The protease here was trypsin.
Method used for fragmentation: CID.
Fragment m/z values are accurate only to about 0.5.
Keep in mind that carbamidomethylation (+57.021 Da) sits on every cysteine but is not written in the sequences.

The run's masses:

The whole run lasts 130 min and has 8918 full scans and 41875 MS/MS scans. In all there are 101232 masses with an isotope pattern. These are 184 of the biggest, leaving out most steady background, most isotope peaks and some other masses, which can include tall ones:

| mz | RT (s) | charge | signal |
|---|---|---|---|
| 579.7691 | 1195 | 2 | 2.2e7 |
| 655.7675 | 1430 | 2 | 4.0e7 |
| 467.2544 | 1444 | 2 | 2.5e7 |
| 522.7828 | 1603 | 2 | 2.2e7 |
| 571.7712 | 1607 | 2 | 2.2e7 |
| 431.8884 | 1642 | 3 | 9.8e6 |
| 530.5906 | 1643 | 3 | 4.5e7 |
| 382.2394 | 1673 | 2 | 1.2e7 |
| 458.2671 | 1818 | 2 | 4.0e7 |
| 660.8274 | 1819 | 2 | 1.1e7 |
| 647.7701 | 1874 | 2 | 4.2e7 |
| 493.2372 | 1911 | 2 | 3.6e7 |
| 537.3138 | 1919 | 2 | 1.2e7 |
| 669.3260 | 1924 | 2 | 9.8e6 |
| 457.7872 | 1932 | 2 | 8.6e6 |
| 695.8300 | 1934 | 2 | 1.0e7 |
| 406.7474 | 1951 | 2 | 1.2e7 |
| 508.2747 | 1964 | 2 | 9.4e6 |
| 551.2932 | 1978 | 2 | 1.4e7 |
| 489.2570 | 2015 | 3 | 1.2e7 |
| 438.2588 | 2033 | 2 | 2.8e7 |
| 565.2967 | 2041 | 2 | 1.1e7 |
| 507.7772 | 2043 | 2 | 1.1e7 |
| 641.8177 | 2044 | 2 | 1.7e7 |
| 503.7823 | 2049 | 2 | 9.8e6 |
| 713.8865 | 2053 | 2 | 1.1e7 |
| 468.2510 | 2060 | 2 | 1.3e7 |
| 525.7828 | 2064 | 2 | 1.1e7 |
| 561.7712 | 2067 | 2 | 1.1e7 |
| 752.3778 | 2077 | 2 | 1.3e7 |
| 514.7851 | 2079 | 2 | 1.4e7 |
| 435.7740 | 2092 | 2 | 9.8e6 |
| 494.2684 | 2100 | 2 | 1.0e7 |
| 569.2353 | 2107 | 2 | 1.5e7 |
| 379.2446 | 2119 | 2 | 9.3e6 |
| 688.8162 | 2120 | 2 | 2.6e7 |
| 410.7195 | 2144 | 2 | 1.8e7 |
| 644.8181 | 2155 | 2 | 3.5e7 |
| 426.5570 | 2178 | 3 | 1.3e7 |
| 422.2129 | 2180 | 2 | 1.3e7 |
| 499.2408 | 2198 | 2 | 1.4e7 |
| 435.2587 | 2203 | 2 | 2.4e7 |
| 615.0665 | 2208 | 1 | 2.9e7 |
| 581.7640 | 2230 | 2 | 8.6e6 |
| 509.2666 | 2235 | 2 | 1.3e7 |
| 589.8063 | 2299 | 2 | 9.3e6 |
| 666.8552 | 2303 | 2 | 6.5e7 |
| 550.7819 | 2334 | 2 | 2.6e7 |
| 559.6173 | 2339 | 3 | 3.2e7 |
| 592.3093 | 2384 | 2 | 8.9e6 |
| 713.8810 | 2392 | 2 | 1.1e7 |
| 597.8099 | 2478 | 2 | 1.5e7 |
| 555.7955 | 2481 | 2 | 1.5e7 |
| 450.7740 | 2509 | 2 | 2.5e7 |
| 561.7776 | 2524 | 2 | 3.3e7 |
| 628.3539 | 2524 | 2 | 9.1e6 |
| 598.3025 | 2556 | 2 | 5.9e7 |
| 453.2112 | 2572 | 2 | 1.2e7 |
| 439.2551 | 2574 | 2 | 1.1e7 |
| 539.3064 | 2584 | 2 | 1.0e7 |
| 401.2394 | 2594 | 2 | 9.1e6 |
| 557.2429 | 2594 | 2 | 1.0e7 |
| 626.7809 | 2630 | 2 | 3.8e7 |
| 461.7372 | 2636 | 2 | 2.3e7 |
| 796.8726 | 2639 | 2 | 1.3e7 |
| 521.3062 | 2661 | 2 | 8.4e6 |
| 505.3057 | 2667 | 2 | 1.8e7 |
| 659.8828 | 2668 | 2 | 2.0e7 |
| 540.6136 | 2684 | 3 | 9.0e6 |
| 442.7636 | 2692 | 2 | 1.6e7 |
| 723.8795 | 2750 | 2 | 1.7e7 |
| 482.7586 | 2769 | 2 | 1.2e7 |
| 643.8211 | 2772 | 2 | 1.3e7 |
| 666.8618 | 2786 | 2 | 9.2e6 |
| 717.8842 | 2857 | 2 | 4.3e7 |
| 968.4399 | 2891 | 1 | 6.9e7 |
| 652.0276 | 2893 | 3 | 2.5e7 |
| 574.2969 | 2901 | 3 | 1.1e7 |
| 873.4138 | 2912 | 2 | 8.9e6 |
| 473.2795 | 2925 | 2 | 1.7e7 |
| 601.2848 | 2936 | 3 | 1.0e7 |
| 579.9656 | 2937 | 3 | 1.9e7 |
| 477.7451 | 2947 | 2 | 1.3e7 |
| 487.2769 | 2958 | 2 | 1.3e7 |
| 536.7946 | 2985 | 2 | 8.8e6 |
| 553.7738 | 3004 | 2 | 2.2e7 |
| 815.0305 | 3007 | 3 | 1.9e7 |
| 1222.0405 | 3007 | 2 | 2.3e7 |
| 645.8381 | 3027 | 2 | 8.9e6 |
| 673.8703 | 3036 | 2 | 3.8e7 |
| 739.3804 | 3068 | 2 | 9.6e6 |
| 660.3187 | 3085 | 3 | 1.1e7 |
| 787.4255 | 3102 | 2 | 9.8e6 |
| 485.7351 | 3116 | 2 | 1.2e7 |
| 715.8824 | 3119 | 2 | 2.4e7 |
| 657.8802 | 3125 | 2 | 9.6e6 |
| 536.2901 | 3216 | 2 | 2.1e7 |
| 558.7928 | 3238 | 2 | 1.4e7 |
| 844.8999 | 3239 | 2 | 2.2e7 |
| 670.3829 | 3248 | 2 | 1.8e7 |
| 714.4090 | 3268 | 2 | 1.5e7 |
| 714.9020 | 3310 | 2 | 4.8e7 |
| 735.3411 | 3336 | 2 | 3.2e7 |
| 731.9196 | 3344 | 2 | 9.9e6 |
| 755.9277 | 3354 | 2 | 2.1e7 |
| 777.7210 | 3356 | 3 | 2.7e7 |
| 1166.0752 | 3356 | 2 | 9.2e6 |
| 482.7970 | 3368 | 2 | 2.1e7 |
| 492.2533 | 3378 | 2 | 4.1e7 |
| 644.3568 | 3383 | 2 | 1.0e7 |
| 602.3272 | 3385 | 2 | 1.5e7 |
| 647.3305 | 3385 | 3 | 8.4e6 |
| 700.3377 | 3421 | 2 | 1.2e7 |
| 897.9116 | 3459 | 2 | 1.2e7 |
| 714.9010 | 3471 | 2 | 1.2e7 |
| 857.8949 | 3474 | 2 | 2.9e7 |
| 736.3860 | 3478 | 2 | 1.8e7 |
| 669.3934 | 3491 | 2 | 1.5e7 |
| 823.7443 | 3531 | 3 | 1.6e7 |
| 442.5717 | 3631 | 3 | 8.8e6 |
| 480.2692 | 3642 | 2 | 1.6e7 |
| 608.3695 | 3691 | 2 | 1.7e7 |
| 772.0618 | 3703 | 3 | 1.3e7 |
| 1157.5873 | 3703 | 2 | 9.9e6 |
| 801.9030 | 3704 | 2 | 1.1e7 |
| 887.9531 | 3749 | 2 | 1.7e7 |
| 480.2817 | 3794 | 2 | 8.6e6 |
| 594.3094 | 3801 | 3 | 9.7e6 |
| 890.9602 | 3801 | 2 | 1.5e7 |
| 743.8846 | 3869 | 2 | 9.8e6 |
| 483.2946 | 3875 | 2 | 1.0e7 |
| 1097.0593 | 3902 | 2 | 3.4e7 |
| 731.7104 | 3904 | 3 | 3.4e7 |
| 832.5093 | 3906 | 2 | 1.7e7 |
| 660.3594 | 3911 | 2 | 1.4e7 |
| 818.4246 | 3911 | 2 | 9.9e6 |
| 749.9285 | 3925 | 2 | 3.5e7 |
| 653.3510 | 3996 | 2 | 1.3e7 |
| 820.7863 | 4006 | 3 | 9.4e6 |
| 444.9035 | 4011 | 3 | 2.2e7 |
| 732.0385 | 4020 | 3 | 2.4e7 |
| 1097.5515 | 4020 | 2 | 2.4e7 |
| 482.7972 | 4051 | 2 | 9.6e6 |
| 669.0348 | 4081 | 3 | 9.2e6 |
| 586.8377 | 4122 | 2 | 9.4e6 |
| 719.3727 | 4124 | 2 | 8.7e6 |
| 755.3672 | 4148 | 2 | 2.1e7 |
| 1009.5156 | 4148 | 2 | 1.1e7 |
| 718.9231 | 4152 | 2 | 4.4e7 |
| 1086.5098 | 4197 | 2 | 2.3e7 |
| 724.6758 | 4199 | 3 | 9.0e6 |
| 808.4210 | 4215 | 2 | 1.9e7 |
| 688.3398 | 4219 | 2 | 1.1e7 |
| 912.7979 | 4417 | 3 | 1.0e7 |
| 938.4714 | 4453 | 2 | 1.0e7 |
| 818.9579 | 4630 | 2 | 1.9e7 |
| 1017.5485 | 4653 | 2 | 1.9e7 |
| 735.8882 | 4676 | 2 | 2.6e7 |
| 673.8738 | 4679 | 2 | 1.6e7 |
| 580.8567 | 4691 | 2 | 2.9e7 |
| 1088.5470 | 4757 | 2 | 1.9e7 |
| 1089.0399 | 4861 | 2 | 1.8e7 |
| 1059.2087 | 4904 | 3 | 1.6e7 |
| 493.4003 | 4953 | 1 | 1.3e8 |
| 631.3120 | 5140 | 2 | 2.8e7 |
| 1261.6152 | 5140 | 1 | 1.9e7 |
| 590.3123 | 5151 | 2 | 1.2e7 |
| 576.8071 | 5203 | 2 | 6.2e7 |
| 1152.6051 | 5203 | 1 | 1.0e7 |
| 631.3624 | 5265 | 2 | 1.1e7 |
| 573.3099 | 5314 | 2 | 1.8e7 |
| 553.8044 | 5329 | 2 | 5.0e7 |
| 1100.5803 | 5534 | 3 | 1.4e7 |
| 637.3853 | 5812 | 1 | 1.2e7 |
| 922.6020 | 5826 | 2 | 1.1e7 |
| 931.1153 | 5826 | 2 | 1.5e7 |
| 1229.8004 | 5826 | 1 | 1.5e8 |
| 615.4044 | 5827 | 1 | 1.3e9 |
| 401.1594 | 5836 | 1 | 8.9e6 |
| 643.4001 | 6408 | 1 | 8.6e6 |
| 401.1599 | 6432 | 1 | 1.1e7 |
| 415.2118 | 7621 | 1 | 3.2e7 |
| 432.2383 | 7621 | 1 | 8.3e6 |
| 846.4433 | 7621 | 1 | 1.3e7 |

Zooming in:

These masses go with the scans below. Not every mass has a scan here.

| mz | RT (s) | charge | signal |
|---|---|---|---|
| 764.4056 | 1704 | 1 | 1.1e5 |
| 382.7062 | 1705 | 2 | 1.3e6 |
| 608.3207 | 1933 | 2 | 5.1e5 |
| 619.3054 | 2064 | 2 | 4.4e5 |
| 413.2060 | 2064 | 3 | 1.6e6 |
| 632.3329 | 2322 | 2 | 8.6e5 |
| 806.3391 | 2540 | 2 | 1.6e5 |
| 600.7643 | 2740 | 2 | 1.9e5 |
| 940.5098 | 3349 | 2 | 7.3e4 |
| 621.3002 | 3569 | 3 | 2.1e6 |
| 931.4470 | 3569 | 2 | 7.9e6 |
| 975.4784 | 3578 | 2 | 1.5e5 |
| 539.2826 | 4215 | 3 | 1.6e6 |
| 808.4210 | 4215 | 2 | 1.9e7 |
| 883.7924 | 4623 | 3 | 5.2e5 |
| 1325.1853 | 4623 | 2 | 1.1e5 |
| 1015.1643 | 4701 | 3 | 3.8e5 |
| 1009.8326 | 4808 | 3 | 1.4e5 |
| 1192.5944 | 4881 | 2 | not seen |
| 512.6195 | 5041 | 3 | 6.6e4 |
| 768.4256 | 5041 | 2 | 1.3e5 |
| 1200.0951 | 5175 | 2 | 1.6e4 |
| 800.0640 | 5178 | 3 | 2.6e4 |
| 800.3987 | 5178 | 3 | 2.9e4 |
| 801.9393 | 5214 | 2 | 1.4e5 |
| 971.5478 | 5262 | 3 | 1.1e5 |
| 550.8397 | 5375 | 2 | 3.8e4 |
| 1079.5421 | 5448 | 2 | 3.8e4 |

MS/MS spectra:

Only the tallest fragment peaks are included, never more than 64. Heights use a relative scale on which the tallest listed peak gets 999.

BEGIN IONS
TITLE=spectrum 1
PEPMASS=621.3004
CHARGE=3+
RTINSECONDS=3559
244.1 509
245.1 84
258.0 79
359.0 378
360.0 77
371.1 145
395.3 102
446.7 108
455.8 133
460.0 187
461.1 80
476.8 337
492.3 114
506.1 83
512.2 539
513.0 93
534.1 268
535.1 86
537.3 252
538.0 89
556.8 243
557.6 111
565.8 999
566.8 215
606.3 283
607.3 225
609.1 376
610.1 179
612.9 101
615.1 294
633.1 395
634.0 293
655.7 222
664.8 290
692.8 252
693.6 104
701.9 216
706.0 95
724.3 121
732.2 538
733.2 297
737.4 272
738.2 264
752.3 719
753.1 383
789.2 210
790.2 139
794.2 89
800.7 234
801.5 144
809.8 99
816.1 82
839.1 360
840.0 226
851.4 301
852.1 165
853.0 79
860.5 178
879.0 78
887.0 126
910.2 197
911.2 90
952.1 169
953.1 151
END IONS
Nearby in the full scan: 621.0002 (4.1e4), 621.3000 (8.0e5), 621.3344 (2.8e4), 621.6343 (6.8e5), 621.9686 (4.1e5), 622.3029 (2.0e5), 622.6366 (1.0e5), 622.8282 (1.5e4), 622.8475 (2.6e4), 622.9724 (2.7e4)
Annotation:
mz,ion
244.1,y2
258.0,b3
359.0,y3
360.0,y3 M+1
371.1,b4
395.3,b8(2+)
455.8,y8(2+)
460.0,y4
461.1,y4 M+1
476.8,b9(2+)
512.2,b10(2+)
534.1,b5
535.1,b5 M+1
537.3,y9(2+)
565.8,y10(2+)
615.1,y11(2+) or b6-H2O
633.1,b6
664.8,y12(2+)
701.9,b13(2+)
724.3,y6
732.2,b7
733.2,b7 M+1
752.3,b14(2+)
789.2,b8
790.2,b8 M+1
809.8,b15(2+)
839.1,y7
840.0,y7 M+1
860.5,y15(2+)
910.2,y8
911.2,y8 M+1
What it could be:
#1 AADLYVVGYADTYTDPK [99%]

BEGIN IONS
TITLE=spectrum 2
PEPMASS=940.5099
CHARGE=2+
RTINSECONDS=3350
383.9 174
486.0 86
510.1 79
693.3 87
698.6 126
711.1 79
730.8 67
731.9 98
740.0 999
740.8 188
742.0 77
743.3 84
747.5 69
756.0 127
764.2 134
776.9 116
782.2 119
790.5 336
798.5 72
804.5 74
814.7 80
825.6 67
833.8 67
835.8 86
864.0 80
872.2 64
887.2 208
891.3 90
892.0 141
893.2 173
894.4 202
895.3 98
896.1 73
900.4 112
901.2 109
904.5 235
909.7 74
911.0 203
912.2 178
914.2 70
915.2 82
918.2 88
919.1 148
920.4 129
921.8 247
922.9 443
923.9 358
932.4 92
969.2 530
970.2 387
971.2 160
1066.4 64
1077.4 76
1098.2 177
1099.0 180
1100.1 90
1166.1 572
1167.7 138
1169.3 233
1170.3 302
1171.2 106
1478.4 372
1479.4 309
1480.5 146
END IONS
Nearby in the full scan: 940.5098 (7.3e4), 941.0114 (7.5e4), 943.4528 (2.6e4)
Annotation:
mz,ion
383.9,b4-H2O
711.1,b7
730.8,y14-H2O(2+)
740.0,y14(2+)
743.3,y7
764.2,b8-H2O
782.2,b8
872.2,y8
893.2,b9-H2O
911.0,b9
969.2,y9
970.2,y9 M+1
1098.2,y10
1169.3,y11
1478.4,y14
1479.4,y14 M+1
What it could be:
#1 SQSVPLVAEPEPVLTSAR [90%]

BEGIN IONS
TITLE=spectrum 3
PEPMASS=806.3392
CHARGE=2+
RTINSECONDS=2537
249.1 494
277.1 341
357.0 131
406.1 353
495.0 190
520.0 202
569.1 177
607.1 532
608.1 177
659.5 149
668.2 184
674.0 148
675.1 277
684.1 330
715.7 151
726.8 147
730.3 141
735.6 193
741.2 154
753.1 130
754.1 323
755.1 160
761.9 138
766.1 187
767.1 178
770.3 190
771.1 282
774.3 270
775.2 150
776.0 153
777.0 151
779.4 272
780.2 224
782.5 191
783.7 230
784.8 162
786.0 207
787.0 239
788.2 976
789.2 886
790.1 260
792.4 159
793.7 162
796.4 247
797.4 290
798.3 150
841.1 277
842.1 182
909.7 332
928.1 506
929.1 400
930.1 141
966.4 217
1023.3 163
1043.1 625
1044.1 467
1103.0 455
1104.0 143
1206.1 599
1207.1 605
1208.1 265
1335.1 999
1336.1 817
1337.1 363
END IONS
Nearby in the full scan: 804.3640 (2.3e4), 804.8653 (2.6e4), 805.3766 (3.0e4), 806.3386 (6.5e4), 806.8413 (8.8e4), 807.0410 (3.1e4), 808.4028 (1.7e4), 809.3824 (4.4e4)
Annotation:
mz,ion
249.1,a2
277.1,b2
406.1,b3
520.0,y4
569.1,b4
607.1,y5
608.1,y5 M+1
668.2,y11(2+)
684.1,b5
753.1,b6-H2O
754.1,y6
755.1,y6 M+1
771.1,b6
797.4,p-H2O(2+)
841.1,y7
842.1,y7 M+1
928.1,y8
1043.1,y9
1044.1,y9 M+1
1206.1,y10
1207.1,b10
1208.1,b10 M+1
1335.1,y11
1336.1,y11 M+1
What it could be:
#1 YIEYDSSFSDEEK [98%]

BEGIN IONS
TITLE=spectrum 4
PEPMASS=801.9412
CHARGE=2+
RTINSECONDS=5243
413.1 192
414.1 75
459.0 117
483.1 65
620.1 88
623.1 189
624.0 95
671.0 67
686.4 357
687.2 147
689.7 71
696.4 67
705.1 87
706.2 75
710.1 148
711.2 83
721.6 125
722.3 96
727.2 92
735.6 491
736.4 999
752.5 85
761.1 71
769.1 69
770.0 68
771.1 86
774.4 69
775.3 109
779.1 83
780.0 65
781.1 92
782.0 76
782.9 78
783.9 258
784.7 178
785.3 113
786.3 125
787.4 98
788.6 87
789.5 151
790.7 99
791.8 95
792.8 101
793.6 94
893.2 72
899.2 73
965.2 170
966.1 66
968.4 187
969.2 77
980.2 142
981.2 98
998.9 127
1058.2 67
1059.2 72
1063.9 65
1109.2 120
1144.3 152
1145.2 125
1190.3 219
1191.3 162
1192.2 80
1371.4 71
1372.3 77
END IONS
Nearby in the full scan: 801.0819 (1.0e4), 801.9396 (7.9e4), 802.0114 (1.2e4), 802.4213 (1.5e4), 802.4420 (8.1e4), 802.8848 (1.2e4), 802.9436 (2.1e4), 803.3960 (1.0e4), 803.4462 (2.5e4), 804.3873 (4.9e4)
Annotation:
mz,ion
413.1,b4
414.1,b4 M+1
459.0,y4
623.1,b6
624.0,b6 M+1
705.1,y6
710.1,b7
711.2,b7 M+1
769.1,a8
779.1,b8-H2O
792.8,p-H2O(2+)
893.2,y8
980.2,y9
981.2,y9 M+1
1144.3,b11
1145.2,b11 M+1
1190.3,y11
1191.3,y11 M+1
1371.4,b13
What it could be:
#1 GLIEPISSTFVNLVN [60%]
#2 something unlisted [40%]

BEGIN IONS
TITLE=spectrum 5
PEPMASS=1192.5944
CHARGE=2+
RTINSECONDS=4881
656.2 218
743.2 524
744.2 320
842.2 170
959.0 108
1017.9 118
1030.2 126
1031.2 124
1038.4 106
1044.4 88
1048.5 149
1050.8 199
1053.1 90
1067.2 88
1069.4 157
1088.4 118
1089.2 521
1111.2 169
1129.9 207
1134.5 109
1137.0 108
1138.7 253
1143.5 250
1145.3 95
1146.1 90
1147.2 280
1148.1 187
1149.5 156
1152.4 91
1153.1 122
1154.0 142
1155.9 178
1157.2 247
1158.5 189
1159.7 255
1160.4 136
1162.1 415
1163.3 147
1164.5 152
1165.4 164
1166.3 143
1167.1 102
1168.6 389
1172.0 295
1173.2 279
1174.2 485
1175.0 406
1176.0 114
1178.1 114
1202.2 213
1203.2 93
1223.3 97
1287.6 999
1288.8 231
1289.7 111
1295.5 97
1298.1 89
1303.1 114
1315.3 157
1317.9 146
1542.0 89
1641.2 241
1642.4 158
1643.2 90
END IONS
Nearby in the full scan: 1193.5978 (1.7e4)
Annotation:
mz,ion
656.2,y6
743.2,y7
744.2,y7 M+1
842.2,y8
1030.2,y10
1069.4,b9 or y11-H2O
1165.4,b10-NH3
1166.3,b10-NH3 M+1
1202.2,y12
1203.2,y12 M+1
1315.3,y13
What it could be:
#1 SAIEQYTEFIDGGMVSPTVLAR [90%]

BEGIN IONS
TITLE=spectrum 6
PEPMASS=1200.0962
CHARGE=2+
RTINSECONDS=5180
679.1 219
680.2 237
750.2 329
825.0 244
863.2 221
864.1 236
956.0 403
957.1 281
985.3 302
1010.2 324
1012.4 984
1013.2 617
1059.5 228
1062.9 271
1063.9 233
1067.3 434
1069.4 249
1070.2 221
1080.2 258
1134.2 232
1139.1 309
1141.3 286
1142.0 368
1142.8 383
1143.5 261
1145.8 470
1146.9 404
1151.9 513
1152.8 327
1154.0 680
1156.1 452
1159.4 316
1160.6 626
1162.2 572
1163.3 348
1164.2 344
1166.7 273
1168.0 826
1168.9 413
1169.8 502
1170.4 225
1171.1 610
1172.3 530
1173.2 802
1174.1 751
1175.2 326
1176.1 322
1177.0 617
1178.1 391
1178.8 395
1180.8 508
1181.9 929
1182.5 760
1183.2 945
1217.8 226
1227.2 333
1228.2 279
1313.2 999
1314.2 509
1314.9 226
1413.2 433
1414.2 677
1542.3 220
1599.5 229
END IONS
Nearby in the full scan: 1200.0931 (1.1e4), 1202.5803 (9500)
Annotation:
mz,ion
679.1,y6
750.2,y7
863.2,y8
864.1,y16(2+)
985.3,b9
1010.2,y9
1012.4,y19(2+)
1062.9,y20(2+)
1067.3,y10
1171.1,b11
1172.3,b11 M+1
1227.2,y11
1228.2,y11 M+1
1413.2,y13
1542.3,y14
What it could be:
#1 CLTPLSALEGECGFLAANLYAK selected as M+1 [99%]

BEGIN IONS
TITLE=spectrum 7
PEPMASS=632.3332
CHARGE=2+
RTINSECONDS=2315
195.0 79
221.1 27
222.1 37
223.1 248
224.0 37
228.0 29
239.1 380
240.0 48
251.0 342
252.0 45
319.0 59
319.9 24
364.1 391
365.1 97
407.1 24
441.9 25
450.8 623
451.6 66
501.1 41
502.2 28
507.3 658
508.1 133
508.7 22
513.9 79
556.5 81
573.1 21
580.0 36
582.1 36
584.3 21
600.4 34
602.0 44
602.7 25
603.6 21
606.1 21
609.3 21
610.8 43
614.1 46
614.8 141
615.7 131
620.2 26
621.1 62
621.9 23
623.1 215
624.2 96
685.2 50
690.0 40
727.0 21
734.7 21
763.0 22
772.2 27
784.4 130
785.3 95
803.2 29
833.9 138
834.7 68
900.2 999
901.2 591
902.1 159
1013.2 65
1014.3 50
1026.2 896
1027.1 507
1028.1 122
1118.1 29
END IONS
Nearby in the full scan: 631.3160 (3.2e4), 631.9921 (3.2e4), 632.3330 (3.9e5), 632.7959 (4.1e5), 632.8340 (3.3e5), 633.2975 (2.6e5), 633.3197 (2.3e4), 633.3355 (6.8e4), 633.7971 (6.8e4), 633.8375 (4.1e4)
Annotation:
mz,ion
223.1,a2
251.0,b2
364.1,b3
365.1,b3 M+1
450.8,y9(2+)
501.1,y5
507.3,y10(2+)
584.3,y6-H2O
623.1,p-H2O(2+)
803.2,y8
900.2,y9
901.2,y9 M+1
What it could be:
#1 SYLPSNTPSGLK [90%]

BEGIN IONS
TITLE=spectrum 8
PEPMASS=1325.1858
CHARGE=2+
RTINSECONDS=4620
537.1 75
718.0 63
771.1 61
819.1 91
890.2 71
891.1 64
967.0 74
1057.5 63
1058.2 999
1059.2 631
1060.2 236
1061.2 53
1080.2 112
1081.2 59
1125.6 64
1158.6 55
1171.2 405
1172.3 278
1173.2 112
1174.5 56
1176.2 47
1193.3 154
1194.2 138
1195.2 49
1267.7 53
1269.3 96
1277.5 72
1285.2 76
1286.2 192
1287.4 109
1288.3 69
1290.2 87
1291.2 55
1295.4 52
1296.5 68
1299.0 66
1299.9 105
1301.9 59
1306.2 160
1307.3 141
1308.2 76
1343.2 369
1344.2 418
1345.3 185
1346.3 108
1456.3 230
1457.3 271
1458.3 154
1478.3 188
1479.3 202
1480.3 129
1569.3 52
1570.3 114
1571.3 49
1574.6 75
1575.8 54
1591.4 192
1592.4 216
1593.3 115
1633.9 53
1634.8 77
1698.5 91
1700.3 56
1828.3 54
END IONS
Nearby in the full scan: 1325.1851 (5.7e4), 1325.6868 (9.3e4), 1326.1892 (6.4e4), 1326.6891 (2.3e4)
Annotation:
mz,ion
537.1,b5
718.0,y6
819.1,y7
890.2,y8
1058.2,y10
1059.2,y10 M+1
1080.2,b10
1081.2,b10 M+1
1171.2,y11
1172.3,y11 M+1
1176.2,b11-NH3
1193.3,b11
1194.2,b11 M+1
1269.3,y12-NH3
1286.2,y12
1306.2,b12
1307.3,b12 M+1
1343.2,y13
1456.3,y14
1478.3,b14
1479.3,b14 M+1
1569.3,y15
1574.6,b15-NH3
1591.4,b15
1592.4,b15 M+1
1698.5,y16
What it could be:
#1 IPIVNPSTEEIIGDIPAATAEDVER [99%]

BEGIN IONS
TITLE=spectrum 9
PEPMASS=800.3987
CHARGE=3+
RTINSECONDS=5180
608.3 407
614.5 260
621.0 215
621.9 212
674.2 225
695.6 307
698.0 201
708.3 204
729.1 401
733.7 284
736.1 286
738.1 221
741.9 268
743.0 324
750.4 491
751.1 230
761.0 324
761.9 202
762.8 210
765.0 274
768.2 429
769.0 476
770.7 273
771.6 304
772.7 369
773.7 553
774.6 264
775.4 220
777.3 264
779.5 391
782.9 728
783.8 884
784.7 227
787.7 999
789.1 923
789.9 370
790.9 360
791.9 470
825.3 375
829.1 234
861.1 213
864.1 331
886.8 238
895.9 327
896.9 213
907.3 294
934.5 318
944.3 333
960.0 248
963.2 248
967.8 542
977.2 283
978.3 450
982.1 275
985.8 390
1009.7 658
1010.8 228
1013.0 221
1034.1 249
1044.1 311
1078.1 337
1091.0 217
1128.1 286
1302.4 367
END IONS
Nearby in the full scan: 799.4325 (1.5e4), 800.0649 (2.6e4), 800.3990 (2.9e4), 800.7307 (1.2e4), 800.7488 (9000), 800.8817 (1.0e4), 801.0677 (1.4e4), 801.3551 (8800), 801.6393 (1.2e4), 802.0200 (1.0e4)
Annotation:
mz,ion
608.3,y5
614.5,y11(2+)
750.4,y7
825.3,b15(2+)
864.1,y16(2+)
895.9,b17(2+)
907.3,y17(2+)
1009.7,b19(2+)
1013.0,y19(2+)
1091.0,b20(2+)
What it could be:
#1 CLTPLSALEGECGFLAANLYAK selected as M+1 [90%]

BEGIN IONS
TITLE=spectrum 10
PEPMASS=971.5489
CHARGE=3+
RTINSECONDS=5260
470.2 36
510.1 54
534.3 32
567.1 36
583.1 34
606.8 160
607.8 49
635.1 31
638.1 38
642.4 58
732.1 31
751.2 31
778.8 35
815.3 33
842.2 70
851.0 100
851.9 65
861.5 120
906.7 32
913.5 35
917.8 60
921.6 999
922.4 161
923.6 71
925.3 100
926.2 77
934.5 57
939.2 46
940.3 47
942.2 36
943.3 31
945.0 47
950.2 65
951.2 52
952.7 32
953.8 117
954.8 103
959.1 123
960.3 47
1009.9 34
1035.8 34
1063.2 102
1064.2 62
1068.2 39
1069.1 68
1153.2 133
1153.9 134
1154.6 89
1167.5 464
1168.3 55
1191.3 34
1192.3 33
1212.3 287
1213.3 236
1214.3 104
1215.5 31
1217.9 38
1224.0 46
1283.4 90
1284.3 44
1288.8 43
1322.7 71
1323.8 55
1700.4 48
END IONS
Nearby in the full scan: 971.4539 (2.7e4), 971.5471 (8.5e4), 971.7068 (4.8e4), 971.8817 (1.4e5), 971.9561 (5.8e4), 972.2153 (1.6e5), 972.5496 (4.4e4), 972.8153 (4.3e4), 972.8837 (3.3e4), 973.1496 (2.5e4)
Annotation:
mz,ion
606.8,y12(2+)
732.1,y7
815.3,b15(2+)
851.0,b16(2+)
861.5,y17(2+)
925.3,y18(2+)
942.2,y9-NH3
950.2,b9
959.1,y9
1063.2,b10
1064.2,b10 M+1
1167.5,y22(2+)
1191.3,b11
1212.3,y12
1213.3,y12 M+1
1283.4,y13
1284.3,y13 M+1
1322.7,y25(2+)
What it could be:
#1 GPNPITQEILKPDLIAPGVNILAGWTGK [90%]

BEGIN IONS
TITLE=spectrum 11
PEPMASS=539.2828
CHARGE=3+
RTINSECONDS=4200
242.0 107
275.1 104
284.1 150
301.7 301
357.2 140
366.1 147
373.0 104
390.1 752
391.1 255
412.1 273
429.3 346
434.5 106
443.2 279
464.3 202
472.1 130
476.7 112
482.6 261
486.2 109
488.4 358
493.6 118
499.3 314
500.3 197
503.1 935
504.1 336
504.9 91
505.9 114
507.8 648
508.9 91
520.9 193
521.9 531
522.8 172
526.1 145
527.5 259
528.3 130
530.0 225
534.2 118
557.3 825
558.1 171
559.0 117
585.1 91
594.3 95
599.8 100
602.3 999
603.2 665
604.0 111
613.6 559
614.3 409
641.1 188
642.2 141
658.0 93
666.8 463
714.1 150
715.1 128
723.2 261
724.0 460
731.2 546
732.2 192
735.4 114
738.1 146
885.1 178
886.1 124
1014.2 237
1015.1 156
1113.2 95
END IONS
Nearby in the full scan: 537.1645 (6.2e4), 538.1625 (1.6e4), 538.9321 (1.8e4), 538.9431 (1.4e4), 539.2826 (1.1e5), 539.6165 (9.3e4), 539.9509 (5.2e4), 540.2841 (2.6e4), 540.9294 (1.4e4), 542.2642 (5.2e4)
Annotation:
mz,ion
275.1,y2
284.1,b3
301.7,y5(2+)
366.1,y6(2+)
373.0,y3-NH3
390.1,y3
391.1,y3 M+1
412.1,b4
443.2,b8(2+)
486.2,y4-NH3
488.4,y8(2+)
503.1,y4
504.1,y4 M+1
507.8,b9(2+)
526.1,b5
557.3,b10(2+)
585.1,y5-NH3
602.3,y5
613.6,b11(2+)
641.1,b6
666.8,y11(2+)
714.1,y6-NH3 or y12-H2O(2+)
723.2,y12(2+)
731.2,y6
732.2,y6 M+1
735.4,b13(2+)
738.1,b7
885.1,b8
886.1,b8 M+1
1014.2,b9
1015.1,b9 M+1
What it could be:
#1 GILQNDPFEVLDQK [99%]

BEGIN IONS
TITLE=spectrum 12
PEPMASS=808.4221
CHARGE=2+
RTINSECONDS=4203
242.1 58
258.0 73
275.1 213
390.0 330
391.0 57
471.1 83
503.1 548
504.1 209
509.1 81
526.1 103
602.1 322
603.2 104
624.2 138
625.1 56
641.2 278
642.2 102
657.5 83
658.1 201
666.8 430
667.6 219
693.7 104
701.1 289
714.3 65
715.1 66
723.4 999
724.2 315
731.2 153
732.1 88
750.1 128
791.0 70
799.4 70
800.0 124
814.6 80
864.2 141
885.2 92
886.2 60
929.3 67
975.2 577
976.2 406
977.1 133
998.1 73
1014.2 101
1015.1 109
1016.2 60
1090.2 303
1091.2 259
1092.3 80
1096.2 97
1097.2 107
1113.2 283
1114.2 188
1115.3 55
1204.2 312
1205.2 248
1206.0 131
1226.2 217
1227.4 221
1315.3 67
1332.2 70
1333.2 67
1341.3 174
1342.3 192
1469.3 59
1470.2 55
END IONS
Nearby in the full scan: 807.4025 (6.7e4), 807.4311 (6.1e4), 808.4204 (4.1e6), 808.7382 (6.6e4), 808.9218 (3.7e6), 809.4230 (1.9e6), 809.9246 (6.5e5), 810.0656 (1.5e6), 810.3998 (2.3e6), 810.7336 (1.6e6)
Same neutral mass as scan 11, at another charge and at about the same time. The peaks in common include that scan's b9, y2, y3, y4, y5, y6, y11(2+) and y12(2+).
Annotation:
mz,ion
258.0,y2-NH3
275.1,y2
390.0,y3
391.0,y3 M+1
503.1,y4
504.1,y4 M+1
509.1,b5-NH3
526.1,b5
602.1,y5
603.2,y5 M+1
624.2,b6-NH3
625.1,b6-NH3 M+1
641.2,b6
642.2,b6 M+1
666.8,y11(2+)
723.4,y12(2+)
731.2,y6
732.1,y6 M+1
799.4,p-H2O(2+)
885.2,b8
886.2,b8 M+1
975.2,y8
976.2,y8 M+1
1014.2,b9
1090.2,y9
1091.2,y9 M+1
1096.2,b10-NH3
1113.2,b10
1114.2,b10 M+1
1204.2,y10
1205.2,y10 M+1
1226.2,b11
1315.3,y11-NH3
1332.2,y11
1333.2,y11 M+1
1341.3,b12
1469.3,b13
1470.2,b13 M+1
What it could be:
#1 GILQNDPFEVLDQK [99%]

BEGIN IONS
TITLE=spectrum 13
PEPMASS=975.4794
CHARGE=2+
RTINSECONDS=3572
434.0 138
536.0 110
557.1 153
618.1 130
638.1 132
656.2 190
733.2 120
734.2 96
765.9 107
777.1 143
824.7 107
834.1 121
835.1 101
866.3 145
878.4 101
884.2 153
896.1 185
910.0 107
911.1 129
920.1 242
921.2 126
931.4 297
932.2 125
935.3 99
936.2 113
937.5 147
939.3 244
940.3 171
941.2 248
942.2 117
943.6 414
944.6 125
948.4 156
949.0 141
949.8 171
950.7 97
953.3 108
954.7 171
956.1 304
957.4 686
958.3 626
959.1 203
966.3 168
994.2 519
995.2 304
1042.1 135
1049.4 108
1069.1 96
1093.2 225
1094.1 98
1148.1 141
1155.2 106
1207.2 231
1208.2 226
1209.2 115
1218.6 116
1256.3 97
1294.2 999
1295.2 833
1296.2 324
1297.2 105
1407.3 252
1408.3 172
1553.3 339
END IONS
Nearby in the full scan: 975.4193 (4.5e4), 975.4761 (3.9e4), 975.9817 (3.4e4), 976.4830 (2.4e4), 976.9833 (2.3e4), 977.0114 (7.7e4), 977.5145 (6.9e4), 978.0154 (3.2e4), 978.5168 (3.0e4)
Annotation:
mz,ion
434.0,y4
618.1,y6
638.1,b6-H2O
656.2,b6
733.2,y7
824.7,y15(2+)
834.1,y8
956.1,b9
966.3,p-H2O(2+)
994.2,y9
995.2,y9 M+1
1093.2,y10
1094.1,y10 M+1
1207.2,y11
1294.2,y12
1295.2,y12 M+1
1407.3,y13
1408.3,y13 M+1
What it could be:
#1 VN(+0.98)SQLISNVCTDALSAEK [80%]
#2 VNSQ(+0.98)LISNVCTDALSAEK [10%]

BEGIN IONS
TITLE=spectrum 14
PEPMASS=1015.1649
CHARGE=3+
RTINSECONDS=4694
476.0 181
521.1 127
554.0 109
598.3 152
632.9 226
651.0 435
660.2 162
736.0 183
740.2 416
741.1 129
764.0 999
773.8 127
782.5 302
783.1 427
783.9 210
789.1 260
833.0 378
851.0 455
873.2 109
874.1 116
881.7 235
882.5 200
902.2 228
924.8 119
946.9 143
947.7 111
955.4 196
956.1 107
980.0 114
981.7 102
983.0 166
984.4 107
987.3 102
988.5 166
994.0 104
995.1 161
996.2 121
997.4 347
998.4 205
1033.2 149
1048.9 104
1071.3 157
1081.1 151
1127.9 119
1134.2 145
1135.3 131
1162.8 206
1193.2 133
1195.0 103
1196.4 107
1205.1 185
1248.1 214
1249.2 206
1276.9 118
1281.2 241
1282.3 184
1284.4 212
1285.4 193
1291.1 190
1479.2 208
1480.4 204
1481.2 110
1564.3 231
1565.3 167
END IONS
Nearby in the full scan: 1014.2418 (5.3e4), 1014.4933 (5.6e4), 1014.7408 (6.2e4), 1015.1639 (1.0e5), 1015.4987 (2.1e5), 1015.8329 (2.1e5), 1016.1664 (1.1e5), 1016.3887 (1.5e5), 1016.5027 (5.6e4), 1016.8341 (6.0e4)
Annotation:
mz,ion
476.0,y4
660.2,y6
740.2,b14(2+)
783.1,y14(2+)
789.1,y7
881.7,b17(2+)
902.2,y8
924.8,y17(2+)
955.4,b18(2+)
981.7,y18(2+)
1033.2,y9
1071.3,b20(2+)
1081.1,b10
1127.9,b21(2+)
1134.2,y10
1135.3,y10 M+1
1281.2,y11
1282.3,y11 M+1
1284.4,b24(2+)
1479.2,b14
1480.4,b14 M+1
1564.3,y14
1565.3,y14 M+1
What it could be:
#1 LM(+15.99)EGEHTGPINIGNPGEFTMLELAETVK [90%]

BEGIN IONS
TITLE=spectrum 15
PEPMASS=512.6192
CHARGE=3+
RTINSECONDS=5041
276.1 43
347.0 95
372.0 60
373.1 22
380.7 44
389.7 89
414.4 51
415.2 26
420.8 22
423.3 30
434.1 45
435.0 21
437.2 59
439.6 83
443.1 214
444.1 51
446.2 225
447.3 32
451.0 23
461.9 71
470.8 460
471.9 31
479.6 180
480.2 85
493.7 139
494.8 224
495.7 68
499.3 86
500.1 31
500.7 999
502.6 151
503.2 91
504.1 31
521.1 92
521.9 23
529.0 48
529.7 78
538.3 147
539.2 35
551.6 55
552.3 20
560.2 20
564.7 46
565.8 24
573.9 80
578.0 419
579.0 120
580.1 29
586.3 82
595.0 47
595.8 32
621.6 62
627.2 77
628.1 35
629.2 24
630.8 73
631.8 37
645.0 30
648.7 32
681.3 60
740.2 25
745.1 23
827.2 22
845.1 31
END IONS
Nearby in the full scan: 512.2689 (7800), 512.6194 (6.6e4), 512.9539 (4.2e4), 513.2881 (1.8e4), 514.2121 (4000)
Annotation:
mz,ion
276.1,y2
347.0,y3
372.0,b3-H2O
389.7,y8(2+)
434.1,y4
443.1,b4-H2O
444.1,b4-H2O M+1
446.2,y9(2+)
470.8,b9-H2O(2+)
479.6,b9(2+)
493.7,y10-H2O(2+)
499.3,b10-H2O(2+)
502.6,y10(2+)
521.1,y5
521.9,y5 M+1
538.3,y11(2+)
573.9,y12(2+)
578.0,y6
579.0,y6 M+1
586.3,b12-H2O(2+)
627.2,b6-H2O
628.1,b6-H2O M+1
What it could be:
#1 EFLAALLSLGSSATR [99%]

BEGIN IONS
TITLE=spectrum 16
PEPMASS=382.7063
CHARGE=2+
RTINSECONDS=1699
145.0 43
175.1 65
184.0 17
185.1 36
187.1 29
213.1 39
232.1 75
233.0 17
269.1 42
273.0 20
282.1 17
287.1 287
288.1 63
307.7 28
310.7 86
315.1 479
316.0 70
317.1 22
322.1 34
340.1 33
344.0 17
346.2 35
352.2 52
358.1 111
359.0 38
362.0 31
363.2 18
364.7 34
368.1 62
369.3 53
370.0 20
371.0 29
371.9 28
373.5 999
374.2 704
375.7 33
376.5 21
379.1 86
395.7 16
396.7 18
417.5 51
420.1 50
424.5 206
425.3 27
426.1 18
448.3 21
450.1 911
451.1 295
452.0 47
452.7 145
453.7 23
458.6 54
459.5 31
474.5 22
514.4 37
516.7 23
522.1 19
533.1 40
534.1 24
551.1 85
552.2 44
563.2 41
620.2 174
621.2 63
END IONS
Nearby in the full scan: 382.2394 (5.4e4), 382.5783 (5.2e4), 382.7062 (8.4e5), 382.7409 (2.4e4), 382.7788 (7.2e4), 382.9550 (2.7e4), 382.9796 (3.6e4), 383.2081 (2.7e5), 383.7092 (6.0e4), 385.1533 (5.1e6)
Annotation:
mz,ion
145.0,b2
175.1,y1
232.1,y2
287.1,a4
310.7,y6(2+)
315.1,b4
358.1,a5
368.1,b5-H2O
373.5,p-H2O(2+)
379.1,y3
450.1,y4
451.1,y4 M+1
563.2,y5
620.2,y6
621.2,y6 M+1
What it could be:
#1 GSGIAFGR [98%]

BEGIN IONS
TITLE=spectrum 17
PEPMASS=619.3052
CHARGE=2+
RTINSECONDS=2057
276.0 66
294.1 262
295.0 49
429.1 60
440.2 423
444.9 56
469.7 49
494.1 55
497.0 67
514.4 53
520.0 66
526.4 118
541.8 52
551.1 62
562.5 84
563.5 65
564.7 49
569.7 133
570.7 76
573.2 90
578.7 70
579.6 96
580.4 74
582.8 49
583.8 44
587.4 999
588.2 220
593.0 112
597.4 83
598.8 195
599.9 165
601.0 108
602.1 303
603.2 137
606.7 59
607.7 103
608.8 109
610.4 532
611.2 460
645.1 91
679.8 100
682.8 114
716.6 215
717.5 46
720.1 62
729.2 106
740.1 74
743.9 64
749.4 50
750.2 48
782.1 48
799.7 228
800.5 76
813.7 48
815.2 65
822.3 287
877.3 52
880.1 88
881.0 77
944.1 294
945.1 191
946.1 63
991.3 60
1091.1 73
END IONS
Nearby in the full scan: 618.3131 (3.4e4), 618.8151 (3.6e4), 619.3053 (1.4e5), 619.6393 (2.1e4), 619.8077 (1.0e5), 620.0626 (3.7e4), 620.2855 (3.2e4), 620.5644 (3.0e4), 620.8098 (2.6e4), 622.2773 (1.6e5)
Annotation:
mz,ion
276.0,y2-H2O
294.1,y2
494.1,y4
593.0,y5
610.4,p-H2O(2+)
645.1,b5
740.1,y6
743.9,b6
815.2,b7
877.3,y7
944.1,b8
945.1,b8 M+1
991.3,y8
1091.1,b9
What it could be:
#1 M(+15.99)VNHFVAEFK [99%]

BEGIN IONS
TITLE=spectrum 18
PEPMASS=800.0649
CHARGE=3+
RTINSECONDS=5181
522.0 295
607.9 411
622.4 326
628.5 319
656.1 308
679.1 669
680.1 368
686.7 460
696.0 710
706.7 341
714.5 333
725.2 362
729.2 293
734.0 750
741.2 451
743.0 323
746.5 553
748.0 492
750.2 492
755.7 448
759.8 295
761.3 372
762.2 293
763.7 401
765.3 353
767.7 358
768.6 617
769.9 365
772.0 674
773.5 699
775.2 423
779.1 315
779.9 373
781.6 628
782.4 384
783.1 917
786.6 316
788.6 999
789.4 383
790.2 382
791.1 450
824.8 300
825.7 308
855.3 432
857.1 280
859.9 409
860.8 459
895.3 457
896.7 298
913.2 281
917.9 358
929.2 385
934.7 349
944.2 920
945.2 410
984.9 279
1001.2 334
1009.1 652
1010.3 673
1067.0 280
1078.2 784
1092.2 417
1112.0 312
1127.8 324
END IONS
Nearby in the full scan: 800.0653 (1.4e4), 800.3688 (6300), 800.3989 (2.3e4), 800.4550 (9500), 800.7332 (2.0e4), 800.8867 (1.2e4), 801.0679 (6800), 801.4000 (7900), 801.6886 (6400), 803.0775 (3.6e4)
Annotation:
mz,ion
679.1,y6
680.1,y6 M+1
750.2,y7
759.8,b14-H2O(2+) or b14-NH3(2+)
772.0,y14(2+)
824.8,b15(2+)
1010.3,y9
What it could be:
#1 CLTPLSALEGECGFLAANLYAK [75%]
#2 something unlisted [25%]

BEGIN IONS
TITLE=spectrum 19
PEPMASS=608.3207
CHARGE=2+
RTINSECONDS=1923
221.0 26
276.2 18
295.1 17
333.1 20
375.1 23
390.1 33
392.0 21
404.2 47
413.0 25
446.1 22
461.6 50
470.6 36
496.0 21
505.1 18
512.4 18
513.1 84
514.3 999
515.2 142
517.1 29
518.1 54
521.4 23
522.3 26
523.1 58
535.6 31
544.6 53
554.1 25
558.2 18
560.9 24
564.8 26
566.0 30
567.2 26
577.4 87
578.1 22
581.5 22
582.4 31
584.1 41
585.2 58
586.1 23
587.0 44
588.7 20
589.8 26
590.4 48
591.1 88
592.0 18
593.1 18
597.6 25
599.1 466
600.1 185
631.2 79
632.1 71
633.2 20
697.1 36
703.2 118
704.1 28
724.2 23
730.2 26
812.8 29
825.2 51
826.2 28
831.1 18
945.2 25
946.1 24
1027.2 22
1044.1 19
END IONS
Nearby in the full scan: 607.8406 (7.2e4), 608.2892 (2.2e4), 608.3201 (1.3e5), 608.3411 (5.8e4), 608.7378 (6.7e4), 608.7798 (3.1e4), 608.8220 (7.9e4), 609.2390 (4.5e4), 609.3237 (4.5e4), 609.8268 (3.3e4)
Annotation:
mz,ion
375.1,y3
446.1,y4
496.0,b5-NH3
513.1,b5
514.3,y10(2+)
517.1,y5
584.1,b6
599.1,p-H2O(2+)
703.2,y7
704.1,y7 M+1
1027.2,y10
What it could be:
#1 TSPNIADAAVTR [85%]
#2 something unlisted [15%]

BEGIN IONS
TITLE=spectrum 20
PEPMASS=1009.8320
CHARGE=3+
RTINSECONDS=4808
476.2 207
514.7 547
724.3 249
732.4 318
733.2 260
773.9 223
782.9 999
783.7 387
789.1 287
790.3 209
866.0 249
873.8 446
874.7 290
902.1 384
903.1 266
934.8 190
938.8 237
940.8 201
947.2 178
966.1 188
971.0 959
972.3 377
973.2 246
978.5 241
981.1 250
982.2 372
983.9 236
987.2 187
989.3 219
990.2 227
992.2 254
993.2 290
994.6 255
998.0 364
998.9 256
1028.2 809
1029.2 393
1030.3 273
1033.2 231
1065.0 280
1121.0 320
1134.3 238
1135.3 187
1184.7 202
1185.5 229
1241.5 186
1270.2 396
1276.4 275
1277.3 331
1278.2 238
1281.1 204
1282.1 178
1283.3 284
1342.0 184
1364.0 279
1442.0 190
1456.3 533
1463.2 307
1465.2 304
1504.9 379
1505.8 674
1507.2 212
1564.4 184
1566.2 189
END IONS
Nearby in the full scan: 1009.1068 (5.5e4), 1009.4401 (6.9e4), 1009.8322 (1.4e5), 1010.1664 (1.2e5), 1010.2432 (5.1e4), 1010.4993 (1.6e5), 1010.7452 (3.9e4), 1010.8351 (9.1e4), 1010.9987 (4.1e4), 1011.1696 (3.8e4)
Against scan 14, the neutral mass is about 16.00 Da lighter. Recurring here: that scan's y7, y8, y9, y10, y14, y14(2+) and y18(2+). Shifted by that mass, divided by the ion's charge: that scan's b10 to 1065.0, b14 to 1463.2, b14(2+) to 732.4, b17(2+) to 873.8, b18(2+) to 947.2.
Annotation:
mz,ion
732.4,b14(2+)
782.9,y14(2+)
789.1,y7
873.8,b17(2+)
902.1,y8
903.1,y8 M+1
947.2,b18(2+)
982.2,y18(2+)
998.0,b19(2+)
1033.2,y9
1065.0,b10
1134.3,y10
1135.3,y10 M+1
1184.7,b22(2+)
1276.4,b24(2+)
1463.2,b14
1564.4,y14
What it could be:
#1 LMEGEHTGPINIGNPGEFTMLELAETVK [90%]

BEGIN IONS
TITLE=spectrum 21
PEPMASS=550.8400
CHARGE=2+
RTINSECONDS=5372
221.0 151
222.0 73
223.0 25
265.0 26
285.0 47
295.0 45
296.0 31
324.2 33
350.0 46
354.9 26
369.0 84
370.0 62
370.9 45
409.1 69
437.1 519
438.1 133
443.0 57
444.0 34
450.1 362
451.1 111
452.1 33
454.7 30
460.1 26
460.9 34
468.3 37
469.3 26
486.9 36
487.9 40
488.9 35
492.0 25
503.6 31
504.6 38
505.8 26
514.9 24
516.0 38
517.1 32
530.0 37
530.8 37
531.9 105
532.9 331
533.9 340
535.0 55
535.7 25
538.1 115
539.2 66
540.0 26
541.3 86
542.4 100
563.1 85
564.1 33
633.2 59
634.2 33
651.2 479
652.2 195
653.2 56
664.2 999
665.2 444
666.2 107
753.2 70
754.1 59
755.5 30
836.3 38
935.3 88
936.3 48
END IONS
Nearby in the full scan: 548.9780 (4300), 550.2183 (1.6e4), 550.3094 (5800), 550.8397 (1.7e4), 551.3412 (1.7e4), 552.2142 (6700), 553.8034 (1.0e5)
Annotation:
mz,ion
265.0,y2
324.2,b3
409.1,a4
437.1,b4
438.1,b4 M+1
450.1,y4
451.1,y4 M+1
538.1,b5
563.1,y5
564.1,y5 M+1
633.2,b6-H2O
651.2,b6
652.2,b6 M+1
664.2,y6
665.2,y6 M+1
836.3,b8
935.3,b9
936.3,b9 M+1
What it could be:
#1 LLPITLGQVF [95%]

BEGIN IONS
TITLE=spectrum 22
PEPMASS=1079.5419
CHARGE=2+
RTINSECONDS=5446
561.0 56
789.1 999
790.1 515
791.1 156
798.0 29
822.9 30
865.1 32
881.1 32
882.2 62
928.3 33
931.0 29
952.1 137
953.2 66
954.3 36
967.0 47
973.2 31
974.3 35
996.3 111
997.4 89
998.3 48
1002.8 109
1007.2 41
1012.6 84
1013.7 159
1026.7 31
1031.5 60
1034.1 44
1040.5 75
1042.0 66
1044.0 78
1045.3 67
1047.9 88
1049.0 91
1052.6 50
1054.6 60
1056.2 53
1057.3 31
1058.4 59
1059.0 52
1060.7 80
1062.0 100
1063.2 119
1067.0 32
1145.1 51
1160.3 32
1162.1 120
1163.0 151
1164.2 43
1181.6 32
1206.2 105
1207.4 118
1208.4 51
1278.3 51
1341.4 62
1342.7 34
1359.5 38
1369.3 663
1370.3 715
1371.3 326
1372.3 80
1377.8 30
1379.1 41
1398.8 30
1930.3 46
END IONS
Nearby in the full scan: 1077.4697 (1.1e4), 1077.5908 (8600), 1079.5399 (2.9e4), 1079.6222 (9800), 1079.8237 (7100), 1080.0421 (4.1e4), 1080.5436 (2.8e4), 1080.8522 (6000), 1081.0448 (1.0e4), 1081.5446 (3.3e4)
Annotation: no assignments
What it could be: unknown

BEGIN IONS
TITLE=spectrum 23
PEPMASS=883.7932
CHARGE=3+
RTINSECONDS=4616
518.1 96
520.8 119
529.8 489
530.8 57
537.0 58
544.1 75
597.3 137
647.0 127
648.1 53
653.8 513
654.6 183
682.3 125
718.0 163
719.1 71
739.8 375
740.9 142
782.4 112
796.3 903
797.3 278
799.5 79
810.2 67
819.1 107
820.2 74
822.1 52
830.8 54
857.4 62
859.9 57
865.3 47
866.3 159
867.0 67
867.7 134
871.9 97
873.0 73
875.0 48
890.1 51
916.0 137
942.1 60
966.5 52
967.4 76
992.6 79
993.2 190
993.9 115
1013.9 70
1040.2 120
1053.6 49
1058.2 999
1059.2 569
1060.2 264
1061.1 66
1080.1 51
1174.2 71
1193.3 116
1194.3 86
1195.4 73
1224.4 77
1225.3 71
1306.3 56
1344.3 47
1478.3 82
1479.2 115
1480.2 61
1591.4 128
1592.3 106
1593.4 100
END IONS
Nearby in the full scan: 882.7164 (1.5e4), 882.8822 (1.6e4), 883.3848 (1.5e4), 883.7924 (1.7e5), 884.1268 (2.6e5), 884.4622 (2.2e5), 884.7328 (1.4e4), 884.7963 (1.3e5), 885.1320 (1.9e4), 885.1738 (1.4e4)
Same neutral mass as scan 8, at another charge and at about the same time. Shared peaks include that scan's b10, b11, b12, b15, y6, y7, y8 and y10.
Annotation:
mz,ion
518.1,y4
529.8,y10(2+)
537.0,b5
597.3,b11(2+)
647.0,y5
648.1,y5 M+1
653.8,b12(2+)
682.3,b13(2+)
718.0,y6
719.1,y6 M+1
739.8,b14(2+)
796.3,b15(2+)
819.1,y7
822.1,b8
890.1,y8
916.0,b18(2+)
966.5,b19(2+)
1040.2,y10-H2O
1058.2,y10
1059.2,y10 M+1
1080.1,b10
1193.3,b11
1194.3,b11 M+1
1306.3,b12
1591.4,b15
1592.3,b15 M+1
What it could be:
#1 IPIVNPSTEEIIGDIPAATAEDVER [99%]

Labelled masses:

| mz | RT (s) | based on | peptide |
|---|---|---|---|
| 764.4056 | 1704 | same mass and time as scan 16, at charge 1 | GSGIAFGR |
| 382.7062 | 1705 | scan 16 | GSGIAFGR |
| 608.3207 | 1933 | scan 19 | TSPNIADAAVTR |
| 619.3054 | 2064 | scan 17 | M(+15.99)VNHFVAEFK |
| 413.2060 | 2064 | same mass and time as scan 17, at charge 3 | M(+15.99)VNHFVAEFK |
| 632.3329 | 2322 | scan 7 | SYLPSNTPSGLK |
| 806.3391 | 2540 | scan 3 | YIEYDSSFSDEEK |
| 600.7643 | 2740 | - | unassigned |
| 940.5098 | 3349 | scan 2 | SQSVPLVAEPEPVLTSAR |
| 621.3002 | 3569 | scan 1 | AADLYVVGYADTYTDPK |
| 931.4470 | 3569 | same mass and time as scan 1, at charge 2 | AADLYVVGYADTYTDPK |
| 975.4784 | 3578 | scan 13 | VN(+0.98)SQLISNVCTDALSAEK (site uncertain) |
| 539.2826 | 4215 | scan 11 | GILQNDPFEVLDQK |
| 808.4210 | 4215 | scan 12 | GILQNDPFEVLDQK |
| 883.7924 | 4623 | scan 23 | IPIVNPSTEEIIGDIPAATAEDVER |
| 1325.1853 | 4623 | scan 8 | IPIVNPSTEEIIGDIPAATAEDVER |
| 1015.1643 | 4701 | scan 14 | LM(+15.99)EGEHTGPINIGNPGEFTMLELAETVK |
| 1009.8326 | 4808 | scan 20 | LMEGEHTGPINIGNPGEFTMLELAETVK |
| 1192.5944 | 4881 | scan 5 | SAIEQYTEFIDGGMVSPTVLAR |
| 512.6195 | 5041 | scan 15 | EFLAALLSLGSSATR |
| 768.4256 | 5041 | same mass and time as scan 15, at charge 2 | EFLAALLSLGSSATR |
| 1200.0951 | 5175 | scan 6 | CLTPLSALEGECGFLAANLYAK selected as M+1 |
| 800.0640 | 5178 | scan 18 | CLTPLSALEGECGFLAANLYAK (uncertain) |
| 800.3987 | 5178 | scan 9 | CLTPLSALEGECGFLAANLYAK selected as M+1 |
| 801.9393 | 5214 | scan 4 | GLIEPISSTFVNLVN (uncertain) |
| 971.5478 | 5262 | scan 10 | GPNPITQEILKPDLIAPGVNILAGWTGK |
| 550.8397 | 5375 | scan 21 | LLPITLGQVF |
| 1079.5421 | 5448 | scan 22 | unassigned |